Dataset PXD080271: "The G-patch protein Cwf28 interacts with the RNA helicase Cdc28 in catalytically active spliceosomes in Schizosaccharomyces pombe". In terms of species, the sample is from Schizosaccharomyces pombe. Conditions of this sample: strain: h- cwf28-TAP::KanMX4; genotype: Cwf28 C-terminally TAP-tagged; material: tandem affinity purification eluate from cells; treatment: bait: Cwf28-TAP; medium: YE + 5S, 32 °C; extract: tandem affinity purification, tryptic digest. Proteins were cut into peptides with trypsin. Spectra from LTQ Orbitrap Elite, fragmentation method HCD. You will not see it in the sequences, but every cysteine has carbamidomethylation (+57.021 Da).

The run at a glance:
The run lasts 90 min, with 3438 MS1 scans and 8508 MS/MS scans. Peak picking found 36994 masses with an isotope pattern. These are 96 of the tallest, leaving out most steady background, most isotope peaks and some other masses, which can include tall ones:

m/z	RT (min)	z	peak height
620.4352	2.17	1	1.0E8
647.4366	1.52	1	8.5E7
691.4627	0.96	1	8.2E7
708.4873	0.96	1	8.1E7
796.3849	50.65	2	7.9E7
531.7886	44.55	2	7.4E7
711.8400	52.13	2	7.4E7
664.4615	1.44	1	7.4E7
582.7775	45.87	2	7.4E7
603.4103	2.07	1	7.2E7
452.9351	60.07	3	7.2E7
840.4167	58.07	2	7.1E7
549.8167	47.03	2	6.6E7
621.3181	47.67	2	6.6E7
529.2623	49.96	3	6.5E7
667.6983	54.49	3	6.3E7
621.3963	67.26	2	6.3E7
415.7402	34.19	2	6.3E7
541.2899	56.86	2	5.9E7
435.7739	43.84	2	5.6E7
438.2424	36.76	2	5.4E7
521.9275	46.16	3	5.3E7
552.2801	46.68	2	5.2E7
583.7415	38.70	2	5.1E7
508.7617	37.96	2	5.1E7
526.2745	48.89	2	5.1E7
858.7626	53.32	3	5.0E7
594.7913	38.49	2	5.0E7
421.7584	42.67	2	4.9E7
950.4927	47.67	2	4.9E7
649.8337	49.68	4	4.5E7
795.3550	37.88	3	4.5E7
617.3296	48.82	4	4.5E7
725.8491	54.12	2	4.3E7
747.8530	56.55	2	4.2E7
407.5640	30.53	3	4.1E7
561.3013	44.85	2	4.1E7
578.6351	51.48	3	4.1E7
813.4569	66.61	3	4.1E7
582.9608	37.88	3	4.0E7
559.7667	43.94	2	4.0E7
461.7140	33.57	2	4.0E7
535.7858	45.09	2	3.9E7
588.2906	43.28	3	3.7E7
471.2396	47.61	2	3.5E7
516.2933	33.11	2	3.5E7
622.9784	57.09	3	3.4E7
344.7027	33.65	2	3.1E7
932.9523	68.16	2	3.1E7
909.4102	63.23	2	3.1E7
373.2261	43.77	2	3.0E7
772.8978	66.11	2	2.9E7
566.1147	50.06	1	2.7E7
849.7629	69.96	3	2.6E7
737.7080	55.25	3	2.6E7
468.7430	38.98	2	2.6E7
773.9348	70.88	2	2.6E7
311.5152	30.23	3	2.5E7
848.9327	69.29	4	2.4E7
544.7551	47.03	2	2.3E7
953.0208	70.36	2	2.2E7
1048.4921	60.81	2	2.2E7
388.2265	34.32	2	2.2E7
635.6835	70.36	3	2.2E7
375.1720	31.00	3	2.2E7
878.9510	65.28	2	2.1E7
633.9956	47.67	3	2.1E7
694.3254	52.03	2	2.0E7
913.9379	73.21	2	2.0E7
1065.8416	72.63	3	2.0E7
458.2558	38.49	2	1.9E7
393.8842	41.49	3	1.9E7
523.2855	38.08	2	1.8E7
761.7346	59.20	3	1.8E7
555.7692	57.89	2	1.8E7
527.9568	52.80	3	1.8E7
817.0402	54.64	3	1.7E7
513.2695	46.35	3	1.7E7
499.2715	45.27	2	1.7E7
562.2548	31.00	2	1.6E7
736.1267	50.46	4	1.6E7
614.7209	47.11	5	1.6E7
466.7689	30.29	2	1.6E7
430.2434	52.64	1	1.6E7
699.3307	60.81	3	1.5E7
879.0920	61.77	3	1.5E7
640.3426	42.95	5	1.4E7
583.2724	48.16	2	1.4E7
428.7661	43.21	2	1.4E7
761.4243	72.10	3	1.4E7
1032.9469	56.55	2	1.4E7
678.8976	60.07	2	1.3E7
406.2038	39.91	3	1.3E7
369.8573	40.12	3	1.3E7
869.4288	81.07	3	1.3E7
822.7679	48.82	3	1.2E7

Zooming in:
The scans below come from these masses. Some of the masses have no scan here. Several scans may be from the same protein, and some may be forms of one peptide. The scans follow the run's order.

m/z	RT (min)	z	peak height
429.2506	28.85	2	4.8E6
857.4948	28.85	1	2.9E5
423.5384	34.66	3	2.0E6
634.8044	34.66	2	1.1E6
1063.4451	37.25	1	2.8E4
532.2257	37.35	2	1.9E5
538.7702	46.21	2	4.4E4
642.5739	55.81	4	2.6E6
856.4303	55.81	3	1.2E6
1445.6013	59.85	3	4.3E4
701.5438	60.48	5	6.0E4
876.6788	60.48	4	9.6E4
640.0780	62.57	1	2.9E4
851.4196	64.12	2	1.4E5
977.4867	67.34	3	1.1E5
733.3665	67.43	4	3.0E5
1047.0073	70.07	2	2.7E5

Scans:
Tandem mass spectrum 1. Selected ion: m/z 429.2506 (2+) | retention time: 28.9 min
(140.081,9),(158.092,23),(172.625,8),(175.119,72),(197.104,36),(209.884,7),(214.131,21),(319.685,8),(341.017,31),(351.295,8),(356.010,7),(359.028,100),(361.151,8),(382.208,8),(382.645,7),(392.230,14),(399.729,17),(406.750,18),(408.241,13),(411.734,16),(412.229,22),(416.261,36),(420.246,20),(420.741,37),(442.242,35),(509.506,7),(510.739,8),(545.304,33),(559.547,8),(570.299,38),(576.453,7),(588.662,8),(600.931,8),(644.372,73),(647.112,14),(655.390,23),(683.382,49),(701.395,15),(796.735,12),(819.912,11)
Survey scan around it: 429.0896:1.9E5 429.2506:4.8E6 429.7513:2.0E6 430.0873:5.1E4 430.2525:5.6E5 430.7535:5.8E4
Assignments: 175.119 (y1) | 416.261 (y3) | 545.304 (y4) | 644.372 (y5) | 214.131 (b2) | 442.242 (b4) | 570.299 (b5) | 683.382 (b6) | 158.092 (y1-NH3) | 392.230 (y6-NH3 2+) | 197.104 (b2-NH3) | 655.390 (a6) | 420.246 (precursor-H2O 2+) | 420.741 (precursor-NH3 2+)
Potential peptides: {"GRVEQLR": 0.99}
Source protein: Elongator complex protein 3 (elp3, O14023)

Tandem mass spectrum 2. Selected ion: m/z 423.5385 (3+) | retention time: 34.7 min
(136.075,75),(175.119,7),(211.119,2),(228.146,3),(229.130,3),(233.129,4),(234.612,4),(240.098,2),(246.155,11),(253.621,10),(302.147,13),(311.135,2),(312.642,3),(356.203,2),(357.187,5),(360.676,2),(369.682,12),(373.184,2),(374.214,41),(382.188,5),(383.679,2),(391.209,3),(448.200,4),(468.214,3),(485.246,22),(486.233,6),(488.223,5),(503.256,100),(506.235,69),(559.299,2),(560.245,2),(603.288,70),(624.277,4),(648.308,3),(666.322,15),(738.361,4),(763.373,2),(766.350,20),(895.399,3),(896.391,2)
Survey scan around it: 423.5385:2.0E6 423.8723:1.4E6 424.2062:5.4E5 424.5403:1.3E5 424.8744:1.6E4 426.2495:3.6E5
Assignments: 175.119 (y1) | 246.155 (y2) | 374.214 (y3) | 503.256 (y4) | 666.322 (y5) | 763.373 (y6) | 382.188 (y6 2+) | 228.146 (b2) | 391.209 (b3) | 506.235 (b4) | 253.621 (b4 2+) | 603.288 (b5) | 302.147 (b5 2+) | 766.350 (b6) | 383.679 (b6 2+) | 895.399 (b7) | 448.200 (b7 2+) | 229.130 (y2-NH3) | 356.203 (y3-H2O) | 357.187 (y3-NH3) | 485.246 (y4-H2O) | 486.233 (y4-NH3) | 648.308 (y5-H2O) | 373.184 (y6-H2O 2+) | 211.119 (b2-NH3) | 488.223 (b4-H2O) | 738.361 (a6) | 136.075 (immonium Y)
Potential peptides: {"ARYDPYEQAR": 0.99}
Source protein: Elongator complex protein 3 (elp3, O14023)

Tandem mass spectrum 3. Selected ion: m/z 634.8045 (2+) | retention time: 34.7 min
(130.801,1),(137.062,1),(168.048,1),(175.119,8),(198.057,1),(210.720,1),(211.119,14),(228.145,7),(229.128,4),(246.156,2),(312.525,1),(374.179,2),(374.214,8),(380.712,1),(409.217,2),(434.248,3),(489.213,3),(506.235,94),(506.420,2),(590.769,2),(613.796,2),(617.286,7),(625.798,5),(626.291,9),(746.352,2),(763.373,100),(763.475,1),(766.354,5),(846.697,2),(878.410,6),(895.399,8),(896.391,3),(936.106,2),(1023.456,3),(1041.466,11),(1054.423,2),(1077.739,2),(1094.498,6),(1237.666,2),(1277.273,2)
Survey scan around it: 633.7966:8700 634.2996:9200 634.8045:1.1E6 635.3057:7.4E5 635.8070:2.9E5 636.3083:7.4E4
Same neutral mass as scan 2, in a different charge state and at about the same time. Shared peaks include that scan's b2, b4, b6, b7, y1, y2, y3 and y6.
Assignments: 175.119 (y1) | 246.156 (y2) | 374.214 (y3) | 763.373 (y6) | 878.410 (y7) | 1041.466 (y8) | 228.145 (b2) | 506.235 (b4) | 766.354 (b6) | 895.399 (b7) | 1023.456 (b8) | 1094.498 (b9) | 229.128 (y2-NH3) | 746.352 (y6-NH3) | 590.769 (y9-NH3 2+) | 211.119 (b2-NH3) | 374.179 (b3-NH3) | 489.213 (b4-NH3) | 625.798 (precursor-H2O 2+) | 626.291 (precursor-NH3 2+)
Potential peptides: {"ARYDPYEQAR": 0.99}
Source protein: Elongator complex protein 3 (elp3, O14023)

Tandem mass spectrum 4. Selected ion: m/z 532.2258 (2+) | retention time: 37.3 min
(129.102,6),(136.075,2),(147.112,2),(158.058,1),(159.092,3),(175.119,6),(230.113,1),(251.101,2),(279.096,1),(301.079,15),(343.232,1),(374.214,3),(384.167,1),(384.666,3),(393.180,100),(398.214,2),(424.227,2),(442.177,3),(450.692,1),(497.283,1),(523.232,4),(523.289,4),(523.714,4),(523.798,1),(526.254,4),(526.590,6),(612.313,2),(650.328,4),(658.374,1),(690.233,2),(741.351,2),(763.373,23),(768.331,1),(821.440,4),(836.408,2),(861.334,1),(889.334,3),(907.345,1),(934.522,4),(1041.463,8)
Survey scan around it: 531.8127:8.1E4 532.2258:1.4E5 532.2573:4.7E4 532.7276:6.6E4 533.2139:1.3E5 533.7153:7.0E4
Compared with scan 2, the neutral mass is about 205.16 Da lighter. The peaks in common include that scan's y1, y3 and y6. Shifted by that mass: that scan's b4 to 301.079 (b2 here), b7 to 690.233 (b5 here).
Assignments: 175.119 (y1) | 374.214 (y3) | 763.373 (y6) | 450.692 (y7 2+) | 301.079 (b2) | 690.233 (b5) | 889.334 (b7) | 442.177 (y7-NH3 2+) | 861.334 (a7) | 523.714 (precursor-NH3 2+) | 136.075 (immonium Y)
Potential peptides: {"YDPYEQAR with a sodium ion in place of a proton (+21.982 Da); the site is not settled": 0.90}
Source protein: Elongator complex protein 3 (elp3, O14023)

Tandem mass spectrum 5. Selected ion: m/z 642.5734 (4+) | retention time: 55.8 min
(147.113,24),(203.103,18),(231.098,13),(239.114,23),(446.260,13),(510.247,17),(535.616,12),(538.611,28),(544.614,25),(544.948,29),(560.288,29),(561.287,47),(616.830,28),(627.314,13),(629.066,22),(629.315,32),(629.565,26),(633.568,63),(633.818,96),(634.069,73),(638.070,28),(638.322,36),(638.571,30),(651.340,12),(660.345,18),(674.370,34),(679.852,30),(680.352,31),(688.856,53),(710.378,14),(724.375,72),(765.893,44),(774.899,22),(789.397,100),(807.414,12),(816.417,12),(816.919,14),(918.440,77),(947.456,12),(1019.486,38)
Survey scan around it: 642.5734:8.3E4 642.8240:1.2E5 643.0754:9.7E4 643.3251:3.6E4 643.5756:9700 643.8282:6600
Assignments: 147.113 (y1) | 446.260 (y4) | 561.287 (y5) | 674.370 (y6) | 789.397 (y7) | 918.440 (y8) | 1019.486 (y9) | 510.247 (y9 2+) | 239.114 (b2) | 560.288 (b10 2+) | 616.830 (b11 2+) | 660.345 (b12 2+) | 688.856 (b13 2+) | 724.375 (b14 2+) | 774.899 (b15 2+) | 947.456 (b18 2+) | 651.340 (b12-H2O 2+) | 679.852 (b13-H2O 2+) | 765.893 (b15-H2O 2+) | 816.417 (b16-H2O 2+) | 638.070 (precursor-H2O 4+) | 638.322 (precursor-NH3 4+) | 203.103 (internal TT) | 231.098 (internal TE) | 638.571 (precursor-NH3 4+ isotope) | 680.352 (b13-H2O 2+ isotope) | 816.919 (b16-H2O 2+ isotope)
Potential peptides: {"HTFIANLHNALSGATTEDLDEAVK": 0.99}
Source protein: Elongator complex protein 3 (elp3, O14023)

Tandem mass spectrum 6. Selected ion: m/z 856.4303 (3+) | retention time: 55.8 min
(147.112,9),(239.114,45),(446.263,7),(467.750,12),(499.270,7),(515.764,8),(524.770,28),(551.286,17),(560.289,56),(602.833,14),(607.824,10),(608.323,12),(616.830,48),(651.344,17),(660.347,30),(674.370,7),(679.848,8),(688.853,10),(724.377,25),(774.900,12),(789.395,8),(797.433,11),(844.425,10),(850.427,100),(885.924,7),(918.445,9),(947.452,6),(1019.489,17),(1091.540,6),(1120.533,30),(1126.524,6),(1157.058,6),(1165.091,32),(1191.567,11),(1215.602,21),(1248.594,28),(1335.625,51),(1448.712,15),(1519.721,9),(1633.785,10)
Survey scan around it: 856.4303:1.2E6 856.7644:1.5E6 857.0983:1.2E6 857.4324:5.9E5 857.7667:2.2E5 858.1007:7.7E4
Same neutral mass as scan 5, in a different charge state and at about the same time. Recurring here: that scan's b15 2+, b18 2+, y1, y4, y6, y7, y8 and y9.
Assignments: 147.112 (y1) | 446.263 (y4) | 674.370 (y6) | 789.395 (y7) | 918.445 (y8) | 1019.489 (y9) | 1120.533 (y10) | 1191.567 (y11) | 1248.594 (y12) | 1335.625 (y13) | 1448.712 (y14) | 1519.721 (y15) | 1633.785 (y16) | 885.924 (y17 2+) | 1091.540 (y21 2+) | 1165.091 (y22 2+) | 1215.602 (y23 2+) | 239.114 (b2) | 499.270 (b4) | 797.433 (b7) | 467.750 (b8 2+) | 524.770 (b9 2+) | 560.289 (b10 2+) | 616.830 (b11 2+) | 660.347 (b12 2+) | 688.853 (b13 2+) | 724.377 (b14 2+) | 774.900 (b15 2+) | 947.452 (b18 2+) | 515.764 (b9-H2O 2+) | 551.286 (b10-H2O 2+) | 607.824 (b11-H2O 2+) | 608.323 (b11-NH3 2+) | 651.344 (b12-H2O 2+) | 679.848 (b13-H2O 2+) | 850.427 (precursor-H2O 3+)
Potential peptides: {"HTFIANLHNALSGATTEDLDEAVK": 0.99}
Source protein: Elongator complex protein 3 (elp3, O14023)

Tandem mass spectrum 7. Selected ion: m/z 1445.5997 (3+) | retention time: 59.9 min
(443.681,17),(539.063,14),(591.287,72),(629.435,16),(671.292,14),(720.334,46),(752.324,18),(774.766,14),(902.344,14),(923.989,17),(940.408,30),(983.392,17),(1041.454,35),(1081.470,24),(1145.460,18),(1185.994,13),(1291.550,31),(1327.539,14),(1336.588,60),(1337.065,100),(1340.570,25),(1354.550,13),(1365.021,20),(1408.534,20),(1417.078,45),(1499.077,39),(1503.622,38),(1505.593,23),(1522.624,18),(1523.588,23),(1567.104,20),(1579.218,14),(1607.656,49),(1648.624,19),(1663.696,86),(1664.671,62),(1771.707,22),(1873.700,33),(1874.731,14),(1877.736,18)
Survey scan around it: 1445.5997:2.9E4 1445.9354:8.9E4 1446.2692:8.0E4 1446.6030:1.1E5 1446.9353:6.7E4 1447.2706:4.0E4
Assignments: 591.287 (y5) | 720.334 (y6) | 940.408 (y8) | 1041.454 (y9) | 1291.550 (y11) | 1607.656 (y14) | 1081.470 (y18 2+) | 1340.570 (b12) | 752.324 (b13 2+) | 1663.696 (b14) | 1874.731 (b17) | 1522.624 (b27 2+) | 1503.622 (y13-NH3) | 1327.539 (y24-H2O 2+)
Potential peptides: {"CPHIAMTGNVCVYCPGGPDSDFEYSTQSYTGYEPTSMR": 0.60, "something else": 0.40}
Source protein: Elongator complex protein 3 (elp3, O14023), if the peptide is right

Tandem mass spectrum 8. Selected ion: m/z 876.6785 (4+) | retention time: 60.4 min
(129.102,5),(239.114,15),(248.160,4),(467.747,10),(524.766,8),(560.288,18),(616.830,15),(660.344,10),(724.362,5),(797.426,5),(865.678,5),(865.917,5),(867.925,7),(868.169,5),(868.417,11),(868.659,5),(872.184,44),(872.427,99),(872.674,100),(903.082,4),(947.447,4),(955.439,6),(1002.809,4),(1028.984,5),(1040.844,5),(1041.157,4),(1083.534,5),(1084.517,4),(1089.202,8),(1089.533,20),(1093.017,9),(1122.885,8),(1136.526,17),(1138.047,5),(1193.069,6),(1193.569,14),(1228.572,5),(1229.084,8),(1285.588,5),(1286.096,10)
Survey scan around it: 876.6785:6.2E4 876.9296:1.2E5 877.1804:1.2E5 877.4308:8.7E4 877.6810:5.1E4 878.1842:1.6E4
Against scan 6, this peptide measures about 936.42 Da heavier. Shared peaks include scan 6's b7, b8 2+, b9 2+, b10 2+, b11 2+, b12 2+, b14 2+ and b18 2+. Moved by the same mass: that scan's y1 to 1083.534 (y9 here).
Assignments: 248.160 (y2) | 955.439 (y8) | 1083.534 (y9) | 1028.984 (y18 2+) | 1093.017 (y20 2+) | 1136.526 (y21 2+) | 1193.069 (y22 2+) | 1228.572 (y23 2+) | 1285.588 (y24 2+) | 903.082 (y25 3+) | 1089.202 (y30 3+) | 1122.885 (y31 3+) | 239.114 (b2) | 797.426 (b7) | 467.747 (b8 2+) | 524.766 (b9 2+) | 560.288 (b10 2+) | 616.830 (b11 2+) | 660.344 (b12 2+) | 724.362 (b14 2+) | 947.447 (b18 2+) | 129.102 (y1-H2O) | 872.184 (precursor-H2O 4+) | 872.427 (precursor-NH3 4+) | 872.674 (precursor-NH3 4+ isotope) | 1089.533 (y30 3+ isotope) | 1193.569 (y22 2+ isotope) | 1229.084 (y23 2+ isotope) | 1286.096 (y24 2+ isotope)
Potential peptides: {"HTFIANLHNALSGATTEDLDEAVKFSEQSETK": 0.90}
Source protein: Elongator complex protein 3 (elp3, O14023)

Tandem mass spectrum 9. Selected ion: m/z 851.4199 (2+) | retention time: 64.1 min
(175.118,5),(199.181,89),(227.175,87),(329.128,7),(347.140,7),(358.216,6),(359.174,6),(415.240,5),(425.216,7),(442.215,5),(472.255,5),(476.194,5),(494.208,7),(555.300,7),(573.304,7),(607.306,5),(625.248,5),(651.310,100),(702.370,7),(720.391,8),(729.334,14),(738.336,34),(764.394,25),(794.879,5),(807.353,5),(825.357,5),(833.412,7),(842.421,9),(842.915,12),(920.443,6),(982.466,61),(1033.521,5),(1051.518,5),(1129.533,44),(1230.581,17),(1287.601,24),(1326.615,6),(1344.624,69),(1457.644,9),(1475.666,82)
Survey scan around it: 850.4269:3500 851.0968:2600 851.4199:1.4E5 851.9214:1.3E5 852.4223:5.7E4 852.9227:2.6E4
Assignments: 175.118 (y1) | 425.216 (y3) | 651.310 (y5) | 764.394 (y6) | 982.466 (y8) | 1129.533 (y9) | 1230.581 (y10) | 1287.601 (y11) | 1344.624 (y12) | 1475.666 (y13) | 738.336 (y13 2+) | 794.879 (y14 2+) | 227.175 (b2) | 358.216 (b3) | 415.240 (b4) | 472.255 (b5) | 573.304 (b6) | 1326.615 (y12-H2O) | 1457.644 (y13-H2O) | 729.334 (y13-H2O 2+) | 555.300 (b6-H2O) | 702.370 (b7-H2O) | 833.412 (b8-H2O) | 920.443 (b9-H2O) | 1033.521 (b10-H2O) | 199.181 (a2) | 842.421 (precursor-H2O 2+) | 347.140 (internal MGGT) | 359.174 (internal IMGG) | 842.915 (precursor-H2O 2+ isotope)
Potential peptides: {"IIMGGTFMSLPESYR": 0.99}
Source protein: Elongator complex protein 3 (elp3, O14023)

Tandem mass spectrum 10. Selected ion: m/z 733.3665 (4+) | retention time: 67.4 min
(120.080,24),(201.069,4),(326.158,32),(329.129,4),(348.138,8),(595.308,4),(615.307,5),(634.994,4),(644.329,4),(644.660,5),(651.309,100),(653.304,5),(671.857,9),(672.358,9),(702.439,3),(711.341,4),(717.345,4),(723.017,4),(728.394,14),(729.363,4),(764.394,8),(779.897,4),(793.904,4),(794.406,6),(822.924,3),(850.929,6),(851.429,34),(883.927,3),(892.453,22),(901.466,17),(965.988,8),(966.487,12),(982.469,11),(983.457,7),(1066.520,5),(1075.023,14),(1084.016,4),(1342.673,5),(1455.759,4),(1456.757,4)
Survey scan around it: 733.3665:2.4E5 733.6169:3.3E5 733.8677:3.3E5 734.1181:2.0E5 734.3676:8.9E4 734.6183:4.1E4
Against scan 9, the neutral mass is about 1228.61 Da heavier. Recurring here: scan 9's y5, y6 and y8. Moved by the same mass: scan 9's b2 to 1455.759 (b13 here).
Assignments: 651.309 (y5) | 326.158 (y5 2+) | 764.394 (y6) | 851.429 (y7) | 982.469 (y8) | 615.307 (b11 2+) | 671.857 (b12 2+) | 1455.759 (b13) | 728.394 (b13 2+) | 793.904 (b14 2+) | 850.929 (b16 2+) | 901.466 (b17 2+) | 1084.016 (b20 2+) | 723.017 (b20 3+) | 892.453 (b17-H2O 2+) | 965.988 (b18-H2O 2+) | 966.487 (b18-NH3 2+) | 1075.023 (b20-H2O 2+) | 120.080 (immonium F) | 672.358 (b12 2+ isotope) | 794.406 (b14 2+ isotope) | 1456.757 (b13 isotope)
Potential peptides: {"SLGHTVDKVEYIIMGGTFMSLPESYR": 0.90}
Source protein: Elongator complex protein 3 (elp3, O14023)

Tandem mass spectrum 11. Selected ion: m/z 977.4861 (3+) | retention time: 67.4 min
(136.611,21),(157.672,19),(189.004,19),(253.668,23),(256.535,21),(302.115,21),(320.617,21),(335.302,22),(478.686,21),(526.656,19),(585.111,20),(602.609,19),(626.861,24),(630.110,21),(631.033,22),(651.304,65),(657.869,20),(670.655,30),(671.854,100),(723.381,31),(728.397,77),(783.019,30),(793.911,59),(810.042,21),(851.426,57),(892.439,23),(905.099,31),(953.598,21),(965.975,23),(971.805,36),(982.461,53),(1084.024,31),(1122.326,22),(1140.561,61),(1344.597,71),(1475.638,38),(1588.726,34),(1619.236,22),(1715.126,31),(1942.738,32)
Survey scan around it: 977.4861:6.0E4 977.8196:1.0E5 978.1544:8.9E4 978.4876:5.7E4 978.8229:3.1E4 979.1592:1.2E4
The same neutral mass as scan 10, at another charge and at about the same time. Recurring here: scan 10's b12 2+, b13 2+, b14 2+, b20 2+, y5, y7 and y8.
Assignments: 651.304 (y5) | 851.426 (y7) | 982.461 (y8) | 1344.597 (y12) | 1475.638 (y13) | 1588.726 (y14) | 671.854 (b12 2+) | 728.397 (b13 2+) | 793.911 (b14 2+) | 1084.024 (b20 2+) | 1140.561 (b21 2+) | 892.439 (b17-H2O 2+) | 965.975 (b18-H2O 2+) | 971.805 (precursor-NH3 3+)
Potential peptides: {"SLGHTVDKVEYIIMGGTFMSLPESYR": 0.90}
Source protein: Elongator complex protein 3 (elp3, O14023)

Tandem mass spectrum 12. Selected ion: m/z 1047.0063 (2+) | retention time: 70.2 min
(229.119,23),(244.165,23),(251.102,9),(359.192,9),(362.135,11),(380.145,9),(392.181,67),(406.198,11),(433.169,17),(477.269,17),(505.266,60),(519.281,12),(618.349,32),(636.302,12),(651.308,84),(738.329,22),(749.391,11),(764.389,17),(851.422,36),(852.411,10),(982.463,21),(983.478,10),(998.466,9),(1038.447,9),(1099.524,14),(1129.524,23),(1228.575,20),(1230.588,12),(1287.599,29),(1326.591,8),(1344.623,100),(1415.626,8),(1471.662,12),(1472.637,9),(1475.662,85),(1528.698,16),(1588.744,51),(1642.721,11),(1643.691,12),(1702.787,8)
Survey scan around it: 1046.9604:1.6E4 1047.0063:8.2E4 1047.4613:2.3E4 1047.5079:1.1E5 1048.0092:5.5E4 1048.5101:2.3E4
Relative to scan 9, the neutral mass is about 391.17 Da heavier. The peaks in common include that scan's y6, y8, y9, y10, y11, y12, y13 and y13 2+. Shifted by that mass: that scan's b2 to 618.349 (b5 here), b3 to 749.391 (b6 here).
Assignments: 651.308 (y5) | 764.389 (y6) | 851.422 (y7) | 982.463 (y8) | 1129.524 (y9) | 1230.588 (y10) | 1287.599 (y11) | 1344.623 (y12) | 1475.662 (y13) | 738.329 (y13 2+) | 1588.744 (y14) | 229.119 (b2) | 392.181 (b3) | 505.266 (b4) | 618.349 (b5) | 749.391 (b6) | 477.269 (a4) | 251.102 (internal SY) | 406.198 (internal EYI) | 519.281 (internal EYII)
Potential peptides: {"VEYIIMGGTFMSLPESYR": 0.99}
Source protein: Elongator complex protein 3 (elp3, O14023)
Probably co-isolated: DYTANGGWETFLSYEDPK, 2+, precursor 1046.96. Ions: 244.165 (y2) | 359.192 (y3) | 380.145 (b3) | 1099.524 (y9) | 1228.575 (y10) | 1471.662 (y12) | 1528.698 (y13)

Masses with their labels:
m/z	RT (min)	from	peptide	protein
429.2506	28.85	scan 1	GRVEQLR	elp3
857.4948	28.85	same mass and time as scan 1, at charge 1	GRVEQLR	elp3
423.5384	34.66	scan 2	ARYDPYEQAR	elp3
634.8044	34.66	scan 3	ARYDPYEQAR	elp3
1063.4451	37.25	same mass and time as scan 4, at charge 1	YDPYEQAR and a sodium ion in place of a proton (+21.982 Da), position not fixed by the fragments	elp3
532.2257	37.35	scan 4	YDPYEQAR plus a sodium ion in place of a proton (+21.982 Da), site not determined	elp3
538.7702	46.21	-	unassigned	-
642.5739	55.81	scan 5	HTFIANLHNALSGATTEDLDEAVK	elp3
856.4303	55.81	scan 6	HTFIANLHNALSGATTEDLDEAVK	elp3
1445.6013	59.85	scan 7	CPHIAMTGNVCVYCPGGPDSDFEYSTQSYTGYEPTSMR (uncertain)	elp3, if the peptide is right
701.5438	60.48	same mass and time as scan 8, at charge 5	HTFIANLHNALSGATTEDLDEAVKFSEQSETK	elp3
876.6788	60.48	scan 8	HTFIANLHNALSGATTEDLDEAVKFSEQSETK	elp3
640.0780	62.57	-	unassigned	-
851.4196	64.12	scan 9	IIMGGTFMSLPESYR	elp3
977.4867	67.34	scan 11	SLGHTVDKVEYIIMGGTFMSLPESYR	elp3
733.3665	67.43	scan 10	SLGHTVDKVEYIIMGGTFMSLPESYR	elp3
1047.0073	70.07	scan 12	VEYIIMGGTFMSLPESYR	elp3

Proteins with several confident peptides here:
- Scans 1, 2, 3, 4, 5, 6, 8, 9, 10, 11 and 12: 8 peptides of Elongator complex protein 3 (elp3, O14023). These scans cover residues 137-211 of its 544 residues. Scan 7 may belong here too.